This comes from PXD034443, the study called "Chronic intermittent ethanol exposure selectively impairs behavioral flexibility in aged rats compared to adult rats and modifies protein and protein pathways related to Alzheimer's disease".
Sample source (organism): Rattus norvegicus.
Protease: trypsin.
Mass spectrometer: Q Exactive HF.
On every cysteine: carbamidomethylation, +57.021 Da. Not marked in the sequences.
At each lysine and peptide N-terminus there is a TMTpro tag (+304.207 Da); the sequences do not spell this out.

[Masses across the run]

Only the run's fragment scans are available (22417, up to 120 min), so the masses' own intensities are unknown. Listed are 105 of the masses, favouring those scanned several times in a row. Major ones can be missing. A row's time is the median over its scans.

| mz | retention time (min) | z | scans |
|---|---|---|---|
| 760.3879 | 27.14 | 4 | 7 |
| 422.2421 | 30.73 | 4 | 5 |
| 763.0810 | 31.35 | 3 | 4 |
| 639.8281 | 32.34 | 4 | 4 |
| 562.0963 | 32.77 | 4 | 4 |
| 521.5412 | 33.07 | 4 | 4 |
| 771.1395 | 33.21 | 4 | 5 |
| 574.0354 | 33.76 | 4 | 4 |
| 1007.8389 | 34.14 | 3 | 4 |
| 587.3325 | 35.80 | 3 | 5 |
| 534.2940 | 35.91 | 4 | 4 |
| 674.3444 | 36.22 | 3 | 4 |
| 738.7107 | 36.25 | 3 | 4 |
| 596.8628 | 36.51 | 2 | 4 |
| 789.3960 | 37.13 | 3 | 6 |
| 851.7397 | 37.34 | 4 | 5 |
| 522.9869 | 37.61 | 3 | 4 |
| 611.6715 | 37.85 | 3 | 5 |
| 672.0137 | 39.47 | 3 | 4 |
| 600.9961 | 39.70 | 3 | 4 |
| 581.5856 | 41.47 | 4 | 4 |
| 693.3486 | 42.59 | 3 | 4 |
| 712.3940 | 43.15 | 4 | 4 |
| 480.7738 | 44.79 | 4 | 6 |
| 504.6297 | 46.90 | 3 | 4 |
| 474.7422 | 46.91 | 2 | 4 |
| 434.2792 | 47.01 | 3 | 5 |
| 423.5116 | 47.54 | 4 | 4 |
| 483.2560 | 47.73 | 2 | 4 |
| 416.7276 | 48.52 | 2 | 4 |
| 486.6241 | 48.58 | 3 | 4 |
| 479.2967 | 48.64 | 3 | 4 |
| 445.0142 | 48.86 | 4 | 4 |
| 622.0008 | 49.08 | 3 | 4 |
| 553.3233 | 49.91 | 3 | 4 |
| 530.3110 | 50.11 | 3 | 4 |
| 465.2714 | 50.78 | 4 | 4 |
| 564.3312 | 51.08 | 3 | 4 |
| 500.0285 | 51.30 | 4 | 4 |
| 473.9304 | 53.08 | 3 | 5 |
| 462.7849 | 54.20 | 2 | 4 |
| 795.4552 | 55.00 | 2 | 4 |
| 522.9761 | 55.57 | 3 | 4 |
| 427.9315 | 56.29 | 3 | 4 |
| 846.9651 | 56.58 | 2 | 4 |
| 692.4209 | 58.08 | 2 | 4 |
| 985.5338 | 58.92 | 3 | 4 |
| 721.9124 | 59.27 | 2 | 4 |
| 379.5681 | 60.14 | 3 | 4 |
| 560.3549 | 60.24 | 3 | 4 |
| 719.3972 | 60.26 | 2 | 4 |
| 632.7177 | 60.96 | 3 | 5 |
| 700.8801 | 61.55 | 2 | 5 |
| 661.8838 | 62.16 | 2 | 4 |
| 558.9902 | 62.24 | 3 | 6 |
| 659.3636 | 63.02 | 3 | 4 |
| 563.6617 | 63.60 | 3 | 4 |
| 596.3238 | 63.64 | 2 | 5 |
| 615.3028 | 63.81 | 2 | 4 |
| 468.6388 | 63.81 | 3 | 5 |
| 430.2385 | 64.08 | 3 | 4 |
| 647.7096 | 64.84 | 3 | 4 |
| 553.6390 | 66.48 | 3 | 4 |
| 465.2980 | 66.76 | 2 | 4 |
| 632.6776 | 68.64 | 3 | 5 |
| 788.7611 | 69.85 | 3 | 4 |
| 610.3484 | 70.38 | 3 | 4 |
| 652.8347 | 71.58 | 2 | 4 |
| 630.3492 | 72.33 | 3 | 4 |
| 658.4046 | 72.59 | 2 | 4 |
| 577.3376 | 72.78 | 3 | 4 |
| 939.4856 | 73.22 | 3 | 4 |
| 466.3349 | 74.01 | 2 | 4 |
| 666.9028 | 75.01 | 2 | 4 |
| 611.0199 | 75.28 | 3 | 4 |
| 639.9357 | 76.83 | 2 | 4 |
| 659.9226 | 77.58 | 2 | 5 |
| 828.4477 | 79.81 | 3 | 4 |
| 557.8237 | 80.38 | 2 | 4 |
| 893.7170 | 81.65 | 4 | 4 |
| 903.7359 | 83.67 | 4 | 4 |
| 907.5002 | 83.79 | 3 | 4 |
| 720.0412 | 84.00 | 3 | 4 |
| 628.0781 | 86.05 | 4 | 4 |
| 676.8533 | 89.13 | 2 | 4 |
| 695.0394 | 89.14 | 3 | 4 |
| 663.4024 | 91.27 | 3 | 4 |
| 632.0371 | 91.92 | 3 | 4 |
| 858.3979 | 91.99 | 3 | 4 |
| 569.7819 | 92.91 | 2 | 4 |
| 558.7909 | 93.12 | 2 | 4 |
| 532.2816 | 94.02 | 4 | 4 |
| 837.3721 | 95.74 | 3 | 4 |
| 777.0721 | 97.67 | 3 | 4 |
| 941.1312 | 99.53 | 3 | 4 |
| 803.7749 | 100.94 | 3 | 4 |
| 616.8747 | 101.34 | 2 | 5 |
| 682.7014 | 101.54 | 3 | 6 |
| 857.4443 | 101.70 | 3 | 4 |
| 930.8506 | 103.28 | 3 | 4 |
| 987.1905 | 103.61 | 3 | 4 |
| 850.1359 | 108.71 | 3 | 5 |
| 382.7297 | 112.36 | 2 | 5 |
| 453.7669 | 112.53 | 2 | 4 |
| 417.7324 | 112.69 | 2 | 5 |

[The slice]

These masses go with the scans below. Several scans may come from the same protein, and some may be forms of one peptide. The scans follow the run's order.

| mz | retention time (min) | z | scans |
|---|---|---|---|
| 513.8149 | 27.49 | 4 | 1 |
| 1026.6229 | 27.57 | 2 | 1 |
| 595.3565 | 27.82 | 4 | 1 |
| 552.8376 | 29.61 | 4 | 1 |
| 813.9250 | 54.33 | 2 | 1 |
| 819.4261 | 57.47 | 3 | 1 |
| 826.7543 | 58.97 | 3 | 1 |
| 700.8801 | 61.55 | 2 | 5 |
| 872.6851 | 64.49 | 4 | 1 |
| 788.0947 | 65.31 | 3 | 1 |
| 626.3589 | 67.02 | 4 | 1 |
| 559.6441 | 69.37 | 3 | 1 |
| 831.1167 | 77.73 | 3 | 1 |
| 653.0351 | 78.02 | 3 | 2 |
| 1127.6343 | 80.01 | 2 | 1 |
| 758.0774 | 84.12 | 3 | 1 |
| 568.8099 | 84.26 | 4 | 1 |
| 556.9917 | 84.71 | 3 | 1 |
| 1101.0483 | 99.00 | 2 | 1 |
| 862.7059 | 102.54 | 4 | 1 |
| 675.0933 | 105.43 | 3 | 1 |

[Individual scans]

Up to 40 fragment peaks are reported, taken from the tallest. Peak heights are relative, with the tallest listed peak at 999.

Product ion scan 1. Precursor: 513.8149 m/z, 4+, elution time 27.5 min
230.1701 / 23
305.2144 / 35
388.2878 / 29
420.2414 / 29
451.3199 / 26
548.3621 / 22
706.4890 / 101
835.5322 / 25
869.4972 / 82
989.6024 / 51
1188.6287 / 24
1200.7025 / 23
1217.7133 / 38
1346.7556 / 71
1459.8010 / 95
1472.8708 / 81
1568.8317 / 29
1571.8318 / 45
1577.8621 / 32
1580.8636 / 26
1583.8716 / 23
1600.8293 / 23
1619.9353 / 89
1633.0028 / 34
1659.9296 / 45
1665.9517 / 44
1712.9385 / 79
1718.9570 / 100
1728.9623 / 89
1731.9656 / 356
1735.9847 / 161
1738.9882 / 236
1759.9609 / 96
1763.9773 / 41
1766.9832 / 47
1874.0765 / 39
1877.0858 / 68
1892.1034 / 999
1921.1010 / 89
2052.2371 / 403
Fragment assignments: 451.3199: y1 +K; 706.4890: y3 +VR; 835.5322: y4 +E; 1200.7025: y7 +HVE; 1633.0028: y8 +K; 420.2414: b1 +D; 989.6024: b3 +KH; 1217.7133: b5 +VE; 1346.7556: b6 +E; 2052.2371: prec; 305.2144: whole tag
Leading candidate: DKHVEEVRK
Reliability: 0.90
From: Stathmin (Stmn1, P13668)

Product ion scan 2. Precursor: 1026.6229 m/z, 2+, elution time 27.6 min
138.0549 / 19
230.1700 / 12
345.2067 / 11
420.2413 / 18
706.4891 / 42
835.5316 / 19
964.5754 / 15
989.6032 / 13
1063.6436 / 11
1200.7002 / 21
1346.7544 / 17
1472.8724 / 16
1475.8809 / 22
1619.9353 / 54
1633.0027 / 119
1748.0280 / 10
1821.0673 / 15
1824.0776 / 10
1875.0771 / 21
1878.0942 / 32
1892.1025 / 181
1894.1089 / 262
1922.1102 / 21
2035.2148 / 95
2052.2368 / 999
Same neutral mass as scan 1, in a different charge state and at about the same time. The peaks in common include that scan's b1, b3, b6, y3, y4, y7 and y8.
Fragment assignments: 706.4891: y3 +VRK; 835.5316: y4 +E; 964.5754: y5 +E; 1063.6436: y6 +V; 1200.7002: y7 +H; 1633.0027: y8 +K; 420.2413: b1 +D; 989.6032: b3 +KH; 1346.7544: b6 +VEE; 2052.2368: prec
Leading candidate: DKHVEEVRK
Reliability: 0.90
From: Stathmin (Stmn1, P13668)

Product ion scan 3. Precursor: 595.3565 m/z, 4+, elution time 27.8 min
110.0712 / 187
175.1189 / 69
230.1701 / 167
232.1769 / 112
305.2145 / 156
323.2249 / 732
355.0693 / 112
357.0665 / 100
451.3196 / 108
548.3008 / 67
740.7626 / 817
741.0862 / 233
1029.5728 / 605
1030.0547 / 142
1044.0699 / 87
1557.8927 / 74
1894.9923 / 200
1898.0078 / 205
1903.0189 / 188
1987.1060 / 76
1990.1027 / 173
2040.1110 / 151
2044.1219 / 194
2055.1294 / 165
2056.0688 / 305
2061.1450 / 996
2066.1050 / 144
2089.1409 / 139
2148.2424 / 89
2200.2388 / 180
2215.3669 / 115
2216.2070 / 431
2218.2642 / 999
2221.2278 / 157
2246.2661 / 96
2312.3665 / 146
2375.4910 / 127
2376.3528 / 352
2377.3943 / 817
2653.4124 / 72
Fragment assignments: 451.3196: y1 +K; 548.3008: b2 +QD; 305.2145: whole tag
Leading candidate: QDKEKQEEK
Reliability: 0.90
From: Protein phosphatase 1 regulatory subunit 12A (Ppp1r12a, Q10728)

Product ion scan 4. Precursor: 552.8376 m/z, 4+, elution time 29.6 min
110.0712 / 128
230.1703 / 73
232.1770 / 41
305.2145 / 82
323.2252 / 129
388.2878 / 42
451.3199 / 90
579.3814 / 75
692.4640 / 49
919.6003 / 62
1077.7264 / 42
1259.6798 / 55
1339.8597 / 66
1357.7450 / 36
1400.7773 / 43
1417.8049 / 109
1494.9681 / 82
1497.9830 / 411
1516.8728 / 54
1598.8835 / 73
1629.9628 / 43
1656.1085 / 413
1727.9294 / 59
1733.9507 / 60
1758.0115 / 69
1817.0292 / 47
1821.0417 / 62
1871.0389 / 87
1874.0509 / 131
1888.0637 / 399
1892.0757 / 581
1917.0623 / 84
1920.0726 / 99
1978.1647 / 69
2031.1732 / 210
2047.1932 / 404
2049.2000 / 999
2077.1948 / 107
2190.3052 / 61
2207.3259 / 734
Fragment assignments: 451.3199: y1 +K; 579.3814: y2 +Q; 692.4640: y3 +L; 1417.8049: b6; 1516.8728: b7 +V; 1629.9628: b8 +L; 1758.0115: b9 +Q; 1400.7773: b6-NH3; 110.0712: imm(H); 305.2145: whole tag
Leading candidate: REHEKEVLQK
Reliability: 0.90
From: Stathmin (Stmn1, P13668)

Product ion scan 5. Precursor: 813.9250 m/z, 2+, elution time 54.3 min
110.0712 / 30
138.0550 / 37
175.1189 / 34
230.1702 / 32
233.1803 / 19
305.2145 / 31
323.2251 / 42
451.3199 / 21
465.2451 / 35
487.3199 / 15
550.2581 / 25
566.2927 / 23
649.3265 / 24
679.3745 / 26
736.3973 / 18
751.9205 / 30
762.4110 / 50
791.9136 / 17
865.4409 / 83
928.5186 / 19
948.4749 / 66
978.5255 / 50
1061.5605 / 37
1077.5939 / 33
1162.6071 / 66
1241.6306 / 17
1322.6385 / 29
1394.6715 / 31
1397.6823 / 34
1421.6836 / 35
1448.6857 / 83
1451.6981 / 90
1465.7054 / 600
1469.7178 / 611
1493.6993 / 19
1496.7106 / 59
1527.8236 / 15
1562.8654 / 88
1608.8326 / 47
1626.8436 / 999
Fragment assignments: 175.1189: y1 +R; 550.2581: y6; 649.3265: y7 +V; 762.4110: y8 +I; 948.4749: y10 +GE; 1061.5605: y11 +L; 1162.6071: y12 +T; 465.2451: b1 +C; 566.2927: b2 +T; 679.3745: b3 +L; 736.3973: b4 +G; 865.4409: b5 +E; 978.5255: b6 +I; 1077.5939: b7 +V; 1626.8436: prec; 305.2145: whole tag
Leading candidate: CTLGEIVGSSGSR
Reliability: 0.99
From: Copine-5 (Cpne5, A0A8I6A0U5)

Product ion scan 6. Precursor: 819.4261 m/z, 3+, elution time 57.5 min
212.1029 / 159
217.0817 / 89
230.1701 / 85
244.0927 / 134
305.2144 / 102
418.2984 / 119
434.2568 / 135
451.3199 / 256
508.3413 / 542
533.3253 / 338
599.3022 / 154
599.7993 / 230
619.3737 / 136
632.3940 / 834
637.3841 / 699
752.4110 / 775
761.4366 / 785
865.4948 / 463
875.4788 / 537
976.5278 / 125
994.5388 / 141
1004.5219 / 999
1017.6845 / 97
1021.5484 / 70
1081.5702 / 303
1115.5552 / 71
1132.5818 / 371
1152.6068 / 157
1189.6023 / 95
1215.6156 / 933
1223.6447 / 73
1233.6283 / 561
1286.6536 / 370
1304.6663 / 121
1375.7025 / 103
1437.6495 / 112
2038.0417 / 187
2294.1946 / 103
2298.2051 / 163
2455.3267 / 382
Fragment assignments: 451.3199: y1 +K; 508.3413: y2 +G; 637.3841: y3 +E; 752.4110: y4 +D; 865.4948: y5 +L; 994.5388: y6 +E; 1081.5702: y7 +S; 1152.6068: y8 +A; 1223.6447: y9 +A; 434.2568: b1 +E; 533.3253: b2 +V; 632.3940: b3 +V; 761.4366: b4 +E; 875.4788: b5 +N; 1004.5219: b6 +E; 1132.5818: b7 +Q; 1233.6283: b8 +T; 1304.6663: b9 +A; 1375.7025: b10 +A; 619.3737: y3-H2O; 976.5278: y6-H2O; 1115.5552: b7-NH3; 1215.6156: b8-H2O; 1286.6536: b9-H2O; 217.0817: int. SE; 244.0927: int. EN; 305.2144: whole tag
Leading candidate: EVVENEQTAASELDEGK
Reliability: 0.99
From: Erythrocyte membrane protein band 4.1-like 2 (Epb41l2, A0A0G2K162)

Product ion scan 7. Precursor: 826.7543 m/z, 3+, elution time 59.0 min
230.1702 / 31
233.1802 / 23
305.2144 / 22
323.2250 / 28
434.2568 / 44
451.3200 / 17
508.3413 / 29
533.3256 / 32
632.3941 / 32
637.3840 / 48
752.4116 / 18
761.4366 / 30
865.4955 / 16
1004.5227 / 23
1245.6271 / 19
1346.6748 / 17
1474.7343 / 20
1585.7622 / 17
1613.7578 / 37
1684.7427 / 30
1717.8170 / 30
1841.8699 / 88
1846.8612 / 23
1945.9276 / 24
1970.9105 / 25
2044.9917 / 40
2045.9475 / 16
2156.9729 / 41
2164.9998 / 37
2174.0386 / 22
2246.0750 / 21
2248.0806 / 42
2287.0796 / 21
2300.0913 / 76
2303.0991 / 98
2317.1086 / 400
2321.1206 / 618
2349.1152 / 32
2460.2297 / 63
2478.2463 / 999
Against scan 6, the neutral mass is about 21.98 Da heavier. Recurring here: scan 6's b3, b4, b6, y1, y2, y3, y4 and y5. Moved by the same mass: that scan's y9 to 1245.6271.
Fragment assignments: 451.3200: y1 +K; 508.3413: y2 +G; 637.3840: y3 +E; 752.4116: y4 +D; 865.4955: y5 +L; 1245.6271: y9; 1346.6748: y10 +T; 1474.7343: y11 +Q; 1717.8170: y13 +NE; 1846.8612: y14 +E; 1945.9276: y15 +V; 2044.9917: y16 +V; 434.2568: b1 +E; 533.3256: b2 +V; 632.3941: b3 +V; 761.4366: b4 +E; 1004.5227: b6 +NE; 1613.7578: b12; 1841.8699: b14 +LD; 1970.9105: b15 +E; 1585.7622: y12-H2O; 2478.2463: prec; 305.2144: whole tag
Leading candidate: EVVENEQTAASELDEGK with a sodium ion in place of a proton (+21.982 Da); the site is not settled
Reliability: 0.90
From: Erythrocyte membrane protein band 4.1-like 2 (Epb41l2, A0A0G2K162)

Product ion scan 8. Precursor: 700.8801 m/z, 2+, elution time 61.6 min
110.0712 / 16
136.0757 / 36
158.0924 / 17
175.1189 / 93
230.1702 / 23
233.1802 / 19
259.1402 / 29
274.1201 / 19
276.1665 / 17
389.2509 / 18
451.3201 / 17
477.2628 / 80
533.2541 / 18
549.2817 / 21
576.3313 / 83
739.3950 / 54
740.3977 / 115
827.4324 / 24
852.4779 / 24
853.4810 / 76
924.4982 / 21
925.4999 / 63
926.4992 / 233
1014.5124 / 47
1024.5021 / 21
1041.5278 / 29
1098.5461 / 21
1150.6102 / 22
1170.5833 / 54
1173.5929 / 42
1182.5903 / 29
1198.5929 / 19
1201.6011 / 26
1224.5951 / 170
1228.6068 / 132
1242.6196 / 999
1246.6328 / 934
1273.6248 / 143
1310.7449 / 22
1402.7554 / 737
Fragment assignments: 175.1189: y1 +R; 276.1665: y2 +T; 389.2509: y3 +L; 549.2817: y4 +C; 924.4982: y7 +VYI; 477.2628: b2 +GD; 576.3313: b3 +V; 739.3950: b4 +Y; 852.4779: b5 +I; 158.0924: y1-NH3; 259.1402: y2-NH3; 136.0757: imm(Y)
Leading candidate: GDVYICLTR
Reliability: 0.90
From: Leucine-rich glioma-inactivated protein 1 (Lgi1, Q8K4Y5)

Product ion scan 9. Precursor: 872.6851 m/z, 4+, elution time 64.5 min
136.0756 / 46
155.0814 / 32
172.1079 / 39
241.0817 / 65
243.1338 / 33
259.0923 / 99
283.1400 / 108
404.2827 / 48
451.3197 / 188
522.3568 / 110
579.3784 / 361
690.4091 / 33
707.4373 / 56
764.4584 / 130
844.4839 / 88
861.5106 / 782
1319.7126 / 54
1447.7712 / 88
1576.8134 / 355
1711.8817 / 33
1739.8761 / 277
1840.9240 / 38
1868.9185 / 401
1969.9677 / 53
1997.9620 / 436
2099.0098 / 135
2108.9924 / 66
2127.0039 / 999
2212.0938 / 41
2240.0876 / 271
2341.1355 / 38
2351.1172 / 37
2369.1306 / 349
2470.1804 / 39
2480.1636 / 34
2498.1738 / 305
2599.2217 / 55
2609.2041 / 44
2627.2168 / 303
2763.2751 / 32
Fragment assignments: 451.3197: y1 +K; 522.3568: y2 +A; 579.3784: y3 +G; 707.4373: y4 +Q; 764.4584: y5 +G; 861.5106: y6 +P; 404.2827: b1 +V; 1319.7126: b9; 1447.7712: b10 +Q; 1576.8134: b11 +E; 1739.8761: b12 +Y; 1868.9185: b13 +E; 1997.9620: b14 +E; 2127.0039: b15 +E; 2240.0876: b16 +L; 2369.1306: b17 +E; 2498.1738: b18 +E; 2627.2168: b19 +E; 690.4091: y4-NH3; 844.4839: y6-NH3; 2108.9924: b15-H2O; 2351.1172: b17-H2O; 2480.1636: b18-H2O; 2609.2041: b19-H2O; 2763.2751: b21-H2O; 1711.8817: a12; 1840.9240: a13; 1969.9677: a14; 2099.0098: a15; 2212.0938: a16; 2341.1355: a17; 2470.1804: a18; 2599.2217: a19; 155.0814: int. PG; 241.0817: int. EE-H2O; 243.1338: int. EL; 259.0923: int. EE; 283.1400: int. PGQ; 136.0756: imm(Y)
Leading candidate: VTEGTIREEQEYEEELEEEPGQGAK
Reliability: 0.99
From: Erythrocyte membrane protein band 4.1-like 2 (Epb41l2, A0A0G2K162)

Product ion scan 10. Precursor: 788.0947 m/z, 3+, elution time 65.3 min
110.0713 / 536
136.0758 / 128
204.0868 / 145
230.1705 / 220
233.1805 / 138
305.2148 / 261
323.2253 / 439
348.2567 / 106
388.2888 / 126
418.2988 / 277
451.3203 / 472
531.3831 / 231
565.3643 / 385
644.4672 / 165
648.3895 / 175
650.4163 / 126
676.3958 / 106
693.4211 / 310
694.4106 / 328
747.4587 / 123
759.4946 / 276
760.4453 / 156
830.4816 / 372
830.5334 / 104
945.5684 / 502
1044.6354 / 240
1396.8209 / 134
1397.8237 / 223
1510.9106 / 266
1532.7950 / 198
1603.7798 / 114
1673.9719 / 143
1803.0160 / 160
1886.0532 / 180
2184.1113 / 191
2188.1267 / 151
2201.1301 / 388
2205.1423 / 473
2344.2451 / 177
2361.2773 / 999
Fragment assignments: 451.3203: y1 +K; 565.3643: y2 +N; 693.4211: y3 +Q; 830.4816: y4 +H; 1603.7798: y11; 418.2988: b1 +L; 531.3831: b2 +L; 644.4672: b3 +L; 759.4946: b4 +D; 830.5334: b5 +A; 1044.6354: b7 +DV; 1532.7950: b11; 676.3958: y3-NH3; 110.0713: imm(H); 305.2148: whole tag
Leading candidate: LLLDADVCNVDHQNK
Reliability: 0.99
From: KN motif and ankyrin repeat domains 1 (Kank1, A0A8I6GML0)

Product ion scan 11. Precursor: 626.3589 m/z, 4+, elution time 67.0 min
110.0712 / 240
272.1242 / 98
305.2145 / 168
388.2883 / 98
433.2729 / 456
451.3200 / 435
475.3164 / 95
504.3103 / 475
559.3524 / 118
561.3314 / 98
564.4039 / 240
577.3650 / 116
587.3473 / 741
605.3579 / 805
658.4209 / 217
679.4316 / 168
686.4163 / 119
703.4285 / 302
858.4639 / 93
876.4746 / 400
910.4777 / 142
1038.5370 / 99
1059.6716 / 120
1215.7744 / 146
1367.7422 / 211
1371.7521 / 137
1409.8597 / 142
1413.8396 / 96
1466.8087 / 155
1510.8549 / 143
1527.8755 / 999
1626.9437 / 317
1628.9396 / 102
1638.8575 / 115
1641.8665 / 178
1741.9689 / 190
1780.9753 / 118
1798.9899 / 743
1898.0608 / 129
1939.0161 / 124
Fragment assignments: 451.3200: y1 +K; 564.4039: y2 +L; 679.4316: y3 +D; 1059.6716: y7; 1215.7744: y8 +R; 1413.8396: y10 +T(-18.01)D; 1527.8755: y11 +N; 1626.9437: y12 +V; 1741.9689: y13 +D; 1798.9899: y14 +G; 1898.0608: y15 +V; 433.2729: b1 +Q; 504.3103: b2 +A; 605.3579: b3 +T; 876.4746: b6 +VGD; 1939.0161: b16; 1510.8549: y11-NH3; 1780.9753: y14-H2O; 587.3473: b3-H2O; 686.4163: b4-H2O; 858.4639: b6-H2O; 577.3650: a3; 272.1242: int. VGD; 305.2145: whole tag
Leading candidate: QATVGDVNT(-18.01)DRPGLLDLK
Reliability: 0.55
Competing matches: QATVGDVNTD(-18.01)RPGLLDLK (prob. 0.35)
The peaks do not settle the modification site.
From: Acyl-CoA-binding protein (Dbi, P11030)

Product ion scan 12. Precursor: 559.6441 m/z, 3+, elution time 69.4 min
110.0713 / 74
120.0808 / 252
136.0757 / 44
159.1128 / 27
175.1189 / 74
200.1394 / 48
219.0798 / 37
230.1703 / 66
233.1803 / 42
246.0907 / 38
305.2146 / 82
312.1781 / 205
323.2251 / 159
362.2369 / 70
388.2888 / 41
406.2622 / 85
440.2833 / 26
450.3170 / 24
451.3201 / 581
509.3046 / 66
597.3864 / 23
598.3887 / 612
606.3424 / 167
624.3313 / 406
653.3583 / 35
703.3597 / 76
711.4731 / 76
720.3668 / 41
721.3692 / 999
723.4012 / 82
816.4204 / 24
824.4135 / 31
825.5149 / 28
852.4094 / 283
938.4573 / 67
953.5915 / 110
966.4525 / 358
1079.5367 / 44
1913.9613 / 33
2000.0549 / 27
Fragment assignments: 451.3201: y1 +K; 598.3887: y2 +F; 711.4731: y3 +L; 825.5149: y4 +N; 406.2622: b1 +T; 606.3424: b3 +AE; 721.3692: b4 +D; 852.4094: b5 +M; 966.4525: b6 +N; 1079.5367: b7 +L; 703.3597: b4-H2O; 824.4135: a5; 938.4573: a6; 246.0907: int. MN; 120.0808: imm(F); 305.2146: whole tag
Leading candidate: TAEDMNLFK
Reliability: 0.99
From: Acyl-CoA 6-desaturase (Fads2, Q9Z122)

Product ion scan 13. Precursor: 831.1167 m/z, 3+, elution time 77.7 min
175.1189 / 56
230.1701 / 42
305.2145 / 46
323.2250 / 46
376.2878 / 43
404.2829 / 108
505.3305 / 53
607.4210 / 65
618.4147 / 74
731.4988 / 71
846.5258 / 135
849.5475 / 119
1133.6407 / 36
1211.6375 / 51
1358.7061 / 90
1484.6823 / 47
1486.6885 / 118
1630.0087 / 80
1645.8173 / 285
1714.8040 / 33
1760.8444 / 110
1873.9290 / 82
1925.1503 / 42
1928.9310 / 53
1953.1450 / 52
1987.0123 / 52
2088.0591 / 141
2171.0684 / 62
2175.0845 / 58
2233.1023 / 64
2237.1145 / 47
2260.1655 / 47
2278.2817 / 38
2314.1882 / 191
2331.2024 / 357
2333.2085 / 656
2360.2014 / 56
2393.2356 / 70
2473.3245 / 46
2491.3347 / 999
Fragment assignments: 175.1189: y1 +R; 607.4210: y2 +K; 849.5475: y4 +LE; 1211.6375: y7 +SCD; 1358.7061: y8 +F; 1645.8173: y11 +GTE; 1760.8444: y12 +D; 1873.9290: y13 +L; 1987.0123: y14 +L; 2088.0591: y15 +T; 404.2829: b1 +V; 505.3305: b2 +T; 618.4147: b3 +L; 731.4988: b4 +L; 846.5258: b5 +D; 1133.6407: b8 +GTE; 376.2878: a1; 2491.3347: prec; 305.2145: whole tag
Leading candidate: VTLLDGTEFSCDLEKR
Reliability: 0.99
From: Erythrocyte membrane protein band 4.1-like 2 (Epb41l2, A0A0G2K162)

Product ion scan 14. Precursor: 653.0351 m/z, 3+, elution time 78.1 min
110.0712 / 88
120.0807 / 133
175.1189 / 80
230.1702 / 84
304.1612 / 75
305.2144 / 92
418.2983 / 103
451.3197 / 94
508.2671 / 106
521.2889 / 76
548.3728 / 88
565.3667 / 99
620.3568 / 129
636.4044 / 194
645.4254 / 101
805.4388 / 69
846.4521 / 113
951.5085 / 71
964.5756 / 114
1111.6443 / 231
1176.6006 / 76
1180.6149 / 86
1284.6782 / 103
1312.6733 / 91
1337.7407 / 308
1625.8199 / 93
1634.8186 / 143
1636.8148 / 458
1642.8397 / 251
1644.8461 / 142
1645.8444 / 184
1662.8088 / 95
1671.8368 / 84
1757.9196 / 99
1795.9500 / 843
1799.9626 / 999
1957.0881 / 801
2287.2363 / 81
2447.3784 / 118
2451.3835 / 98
Fragment assignments: nothing assigned
Leading candidate: no confident match

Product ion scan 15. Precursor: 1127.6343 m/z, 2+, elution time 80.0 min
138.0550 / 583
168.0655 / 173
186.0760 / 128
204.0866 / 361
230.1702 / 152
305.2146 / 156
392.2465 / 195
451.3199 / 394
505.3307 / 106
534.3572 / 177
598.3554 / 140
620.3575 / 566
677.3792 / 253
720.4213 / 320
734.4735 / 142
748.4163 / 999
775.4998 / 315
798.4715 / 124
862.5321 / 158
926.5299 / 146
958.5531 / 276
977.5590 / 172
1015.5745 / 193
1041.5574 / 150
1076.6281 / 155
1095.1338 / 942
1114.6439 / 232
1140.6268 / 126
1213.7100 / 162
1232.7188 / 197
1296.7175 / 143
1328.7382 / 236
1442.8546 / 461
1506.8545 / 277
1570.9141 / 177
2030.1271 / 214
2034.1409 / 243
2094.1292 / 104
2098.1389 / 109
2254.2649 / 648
Fragment assignments: 451.3199: y1 +K; 598.3554: y2 +M(+15.99); 798.4715: y4 +SL; 926.5299: y5 +Q; 1041.5574: y6 +D; 1140.6268: y7 +V; 1296.7175: y9 +GV; 1506.8545: y11 +PI; 392.2465: b1 +S; 505.3307: b2 +L; 620.3575: b3 +D; 677.3792: b4 +G; 748.4163: b5 +A; 958.5531: b7 +PI; 1015.5745: b8 +G; 1114.6439: b9 +V; 1213.7100: b10 +V; 1328.7382: b11 +D; 534.3572: y2-CH4SO; 734.4735: y4-CH4SO; 862.5321: y5-CH4SO; 977.5590: y6-CH4SO; 1076.6281: y7-CH4SO; 1232.7188: y9-CH4SO; 1442.8546: y11-CH4SO; 1570.9141: y13-CH4SO; 720.4213: a5; 2254.2649: prec; 305.2146: whole tag
Leading candidate: SLDGAPIGVVDQSLM(+15.99)K
Reliability: 0.99
From: Erythrocyte membrane protein band 4.1-like 2 (Epb41l2, A0A0G2K162)

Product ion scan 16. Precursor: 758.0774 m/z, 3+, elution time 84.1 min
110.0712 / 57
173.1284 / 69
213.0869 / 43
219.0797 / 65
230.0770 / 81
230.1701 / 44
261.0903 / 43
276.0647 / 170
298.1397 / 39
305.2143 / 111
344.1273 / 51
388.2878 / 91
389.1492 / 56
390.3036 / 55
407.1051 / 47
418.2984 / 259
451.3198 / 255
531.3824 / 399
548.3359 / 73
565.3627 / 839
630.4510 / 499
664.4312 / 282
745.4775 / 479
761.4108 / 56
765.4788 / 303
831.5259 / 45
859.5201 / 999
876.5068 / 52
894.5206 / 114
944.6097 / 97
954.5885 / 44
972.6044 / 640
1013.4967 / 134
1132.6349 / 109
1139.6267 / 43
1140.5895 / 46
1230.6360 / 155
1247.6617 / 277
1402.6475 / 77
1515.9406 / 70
Fragment assignments: 451.3198: y1 +K; 565.3627: y2 +N; 664.4312: y3 +V; 765.4788: y4 +T; 894.5206: y5 +E; 1140.5895: y7 +DM; 418.2984: b1 +I; 531.3824: b2 +L; 630.4510: b3 +V; 745.4775: b4 +D; 859.5201: b5 +N; 972.6044: b6 +L; 1132.6349: b7 +C; 1247.6617: b8 +D; 548.3359: y2-NH3; 876.5068: y5-H2O; 954.5885: b6-H2O; 1230.6360: b8-NH3; 390.3036: a1; 831.5259: a5; 944.6097: a6; 230.0770: int. DN; 261.0903: int. ME; 276.0647: int. CD; 389.1492: int. LCD; 407.1051: int. CDM; 305.2143: whole tag
Leading candidate: ILVDNLCDMETVNK
Reliability: 0.99
From: Protein phosphatase 1 regulatory subunit 12A (Ppp1r12a, Q10728)

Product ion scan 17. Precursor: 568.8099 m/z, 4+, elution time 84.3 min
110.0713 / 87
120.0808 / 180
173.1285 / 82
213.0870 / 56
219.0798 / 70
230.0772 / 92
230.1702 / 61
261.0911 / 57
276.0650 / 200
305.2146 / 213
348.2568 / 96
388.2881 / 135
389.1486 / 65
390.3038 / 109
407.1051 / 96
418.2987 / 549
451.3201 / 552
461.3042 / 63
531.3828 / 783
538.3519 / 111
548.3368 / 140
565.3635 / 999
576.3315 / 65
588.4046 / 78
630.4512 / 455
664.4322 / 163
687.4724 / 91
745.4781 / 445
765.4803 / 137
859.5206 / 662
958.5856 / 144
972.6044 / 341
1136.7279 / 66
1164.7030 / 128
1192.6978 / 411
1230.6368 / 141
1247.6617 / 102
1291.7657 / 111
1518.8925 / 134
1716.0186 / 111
Same neutral mass as scan 16, in a different charge state and at about the same time. Recurring here: scan 16's b4, b5, b6, b8, y1, y2, y3 and y4.
Fragment assignments: 451.3201: y1 +K; 565.3635: y2 +N; 664.4322: y3 +V; 765.4803: y4 +T; 418.2987: b1 +I; 531.3828: b2 +L; 630.4512: b3 +V; 745.4781: b4 +D; 859.5206: b5 +N; 972.6044: b6 +L; 1247.6617: b8 +CD; 548.3368: y2-NH3; 1230.6368: b8-NH3; 390.3038: a1; 230.0772: int. DN; 261.0911: int. ME; 276.0650: int. CD; 389.1486: int. LCD; 407.1051: int. CDM; 305.2146: whole tag
Leading candidate: ILVDNLCDMETVNK
Reliability: 0.99
From: Protein phosphatase 1 regulatory subunit 12A (Ppp1r12a, Q10728)

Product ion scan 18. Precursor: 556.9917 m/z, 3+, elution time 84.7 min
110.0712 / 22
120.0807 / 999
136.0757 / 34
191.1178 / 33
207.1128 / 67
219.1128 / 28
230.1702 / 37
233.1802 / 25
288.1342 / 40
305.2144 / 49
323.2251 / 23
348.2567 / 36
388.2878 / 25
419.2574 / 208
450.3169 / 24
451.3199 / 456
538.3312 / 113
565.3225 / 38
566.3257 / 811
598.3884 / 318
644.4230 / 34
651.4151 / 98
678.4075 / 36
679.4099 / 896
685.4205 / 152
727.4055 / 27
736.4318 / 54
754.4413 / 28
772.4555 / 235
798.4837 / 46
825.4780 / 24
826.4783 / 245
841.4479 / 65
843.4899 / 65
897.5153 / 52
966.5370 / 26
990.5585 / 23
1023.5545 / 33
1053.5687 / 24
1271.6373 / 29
Fragment assignments: 451.3199: y1 +K; 598.3884: y2 +F; 685.4205: y3 +S; 772.4555: y4 +S; 843.4899: y5 +A; 990.5585: y6 +F; 419.2574: b1 +N; 566.3257: b2 +F; 679.4099: b3 +L; 826.4783: b4 +F; 897.5153: b5 +A; 754.4413: y4-H2O; 825.4780: y5-H2O; 966.5370: b6-H2O; 1053.5687: b7-H2O; 538.3312: a2; 651.4151: a3; 798.4837: a4; 191.1178: int. FA-CO; 219.1128: int. FA; 120.0807: imm(F); 305.2144: whole tag
Leading candidate: NFLFASSFK
Reliability: 0.99
From: Leucine-rich glioma-inactivated protein 1 (Lgi1, Q8K4Y5)

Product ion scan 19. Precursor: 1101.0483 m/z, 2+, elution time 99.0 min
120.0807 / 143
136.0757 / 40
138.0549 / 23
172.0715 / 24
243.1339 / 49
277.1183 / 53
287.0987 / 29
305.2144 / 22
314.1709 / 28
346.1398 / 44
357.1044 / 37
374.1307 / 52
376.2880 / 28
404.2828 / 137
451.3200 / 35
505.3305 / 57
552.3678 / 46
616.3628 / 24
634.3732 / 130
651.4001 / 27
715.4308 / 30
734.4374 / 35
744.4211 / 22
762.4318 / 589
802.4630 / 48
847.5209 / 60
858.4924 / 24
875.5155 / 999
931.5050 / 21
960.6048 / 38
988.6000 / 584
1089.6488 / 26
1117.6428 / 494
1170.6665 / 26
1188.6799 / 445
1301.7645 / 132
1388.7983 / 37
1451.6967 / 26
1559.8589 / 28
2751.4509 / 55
Fragment assignments: nothing assigned
Leading candidate: none found

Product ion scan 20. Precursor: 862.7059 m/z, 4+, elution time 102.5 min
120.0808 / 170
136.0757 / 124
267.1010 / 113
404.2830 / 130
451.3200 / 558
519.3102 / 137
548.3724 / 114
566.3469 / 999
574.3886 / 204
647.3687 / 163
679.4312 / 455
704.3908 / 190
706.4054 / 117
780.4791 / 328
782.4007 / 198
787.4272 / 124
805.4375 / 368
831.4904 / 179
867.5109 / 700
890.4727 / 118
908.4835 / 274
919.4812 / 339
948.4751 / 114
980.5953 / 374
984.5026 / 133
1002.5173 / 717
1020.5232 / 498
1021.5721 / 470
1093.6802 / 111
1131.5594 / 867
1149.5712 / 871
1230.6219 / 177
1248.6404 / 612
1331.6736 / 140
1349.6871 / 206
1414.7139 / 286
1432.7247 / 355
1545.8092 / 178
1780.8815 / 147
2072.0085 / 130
Fragment assignments: 451.3200: y1 +K; 566.3469: y2 +D; 679.4312: y3 +L; 780.4791: y4 +T; 867.5109: y5 +S; 980.5953: y6 +L; 1093.6802: y7 +L; 404.2830: b1 +V; 519.3102: b2 +D; 647.3687: b3 +Q; 704.3908: b4 +G; 805.4375: b5 +T; 919.4812: b6 +N; 1020.5232: b7 +T; 1149.5712: b8 +E; 1248.6404: b9 +V; 1349.6871: b10 +T; 787.4272: b5-H2O; 1002.5173: b7-H2O; 1131.5594: b8-H2O; 1230.6219: b9-H2O; 1331.6736: b10-H2O; 1432.7247: b11-H2O; 1545.8092: b12-H2O
Leading candidate: VDQGTNTEVTTLVESCTNTLLSTLDK
Reliability: 0.99
From: KN motif and ankyrin repeat domains 1 (Kank1, A0A8I6GML0)

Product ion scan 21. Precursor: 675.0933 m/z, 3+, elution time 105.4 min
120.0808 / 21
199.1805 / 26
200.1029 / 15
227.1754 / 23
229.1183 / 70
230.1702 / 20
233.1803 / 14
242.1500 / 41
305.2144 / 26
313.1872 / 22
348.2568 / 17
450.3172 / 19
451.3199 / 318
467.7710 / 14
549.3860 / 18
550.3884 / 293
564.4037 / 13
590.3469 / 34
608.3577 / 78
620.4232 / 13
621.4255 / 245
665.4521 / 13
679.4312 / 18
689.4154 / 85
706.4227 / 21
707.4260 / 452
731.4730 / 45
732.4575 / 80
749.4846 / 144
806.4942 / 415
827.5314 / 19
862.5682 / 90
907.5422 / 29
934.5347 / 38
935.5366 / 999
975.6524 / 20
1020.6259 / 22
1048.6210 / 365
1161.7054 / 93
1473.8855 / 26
Fragment assignments: 451.3199: y1 +K; 550.3884: y2 +V; 621.4255: y3 +A; 749.4846: y4 +Q; 862.5682: y5 +L; 975.6524: y6 +I; 608.3577: b3 +TTT; 707.4260: b4 +V; 806.4942: b5 +V; 935.5366: b6 +E; 1048.6210: b7 +I; 1161.7054: b8 +I; 1473.8855: b11 +LQA; 731.4730: y4-H2O; 732.4575: y4-NH3; 590.3469: b3-H2O; 689.4154: b4-H2O; 679.4312: a4; 907.5422: a6; 1020.6259: a7; 199.1805: int. II-CO; 200.1029: int. QA; 227.1754: int. II; 229.1183: int. VE; 242.1500: int. LQ; 313.1872: int. LQA; 305.2144: whole tag
Leading candidate: TTTVVEIILQAVK
Reliability: 0.99
From: DNA-binding protein SMUBP-2 (Ighmbp2, Q9EQN5)

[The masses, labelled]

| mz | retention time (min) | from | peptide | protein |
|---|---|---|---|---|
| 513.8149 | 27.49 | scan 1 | DKHVEEVRK | Stmn1 |
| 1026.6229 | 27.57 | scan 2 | DKHVEEVRK | Stmn1 |
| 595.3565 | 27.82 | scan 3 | QDKEKQEEK | Ppp1r12a |
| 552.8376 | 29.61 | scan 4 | REHEKEVLQK | Stmn1 |
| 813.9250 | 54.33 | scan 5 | CTLGEIVGSSGSR | Cpne5 |
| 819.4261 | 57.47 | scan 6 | EVVENEQTAASELDEGK | Epb41l2 |
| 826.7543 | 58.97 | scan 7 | EVVENEQTAASELDEGK, carrying a sodium ion in place of a proton (+21.982 Da) at an undetermined site | Epb41l2 |
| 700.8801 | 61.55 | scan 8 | GDVYICLTR | Lgi1 |
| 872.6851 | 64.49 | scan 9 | VTEGTIREEQEYEEELEEEPGQGAK | Epb41l2 |
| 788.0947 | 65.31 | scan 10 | LLLDADVCNVDHQNK | Kank1 |
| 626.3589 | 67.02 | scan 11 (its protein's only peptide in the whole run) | QATVGDVNT(-18.01)DRPGLLDLK (site uncertain) | Dbi (rests on one peptide) |
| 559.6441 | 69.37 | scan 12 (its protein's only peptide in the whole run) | TAEDMNLFK | Fads2 (rests on one peptide) |
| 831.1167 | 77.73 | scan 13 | VTLLDGTEFSCDLEKR | Epb41l2 |
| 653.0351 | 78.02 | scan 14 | unknown | - |
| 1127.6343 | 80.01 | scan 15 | SLDGAPIGVVDQSLM(+15.99)K | Epb41l2 |
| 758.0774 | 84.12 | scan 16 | ILVDNLCDMETVNK | Ppp1r12a |
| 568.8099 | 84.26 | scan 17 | ILVDNLCDMETVNK | Ppp1r12a |
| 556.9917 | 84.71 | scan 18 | NFLFASSFK | Lgi1 |
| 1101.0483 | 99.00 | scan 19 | unknown | - |
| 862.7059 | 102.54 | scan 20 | VDQGTNTEVTTLVESCTNTLLSTLDK | Kank1 |
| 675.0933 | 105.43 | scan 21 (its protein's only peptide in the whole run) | TTTVVEIILQAVK | Ighmbp2 (rests on one peptide) |

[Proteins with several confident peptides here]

- Scans 1, 2 and 4: 2 peptides of Stathmin (Stmn1, P13668). These scans cover residues 76-85 and 127-135 of its 149 residues.
- Scans 3, 16 and 17: 2 peptides of Protein phosphatase 1 regulatory subunit 12A (Ppp1r12a, Q10728). These scans cover residues 250-263 and 736-744 of its 1032 residues.
- Scans 6, 7, 9, 13 and 15: 4 peptides of Erythrocyte membrane protein band 4.1-like 2 (Epb41l2, A0A0G2K162). These scans cover residues 29-45, 217-232, 545-560 and 805-829 of its 1048 residues.
- Scans 8 and 18: 2 peptides of Leucine-rich glioma-inactivated protein 1 (Lgi1, Q8K4Y5). These scans cover residues 442-450 and 534-542 of its 557 residues.
- Scans 10 and 20: 2 peptides of KN motif and ankyrin repeat domains 1 (Kank1, A0A8I6GML0). These scans cover residues 714-739 and 1217-1231 of its 1389 residues.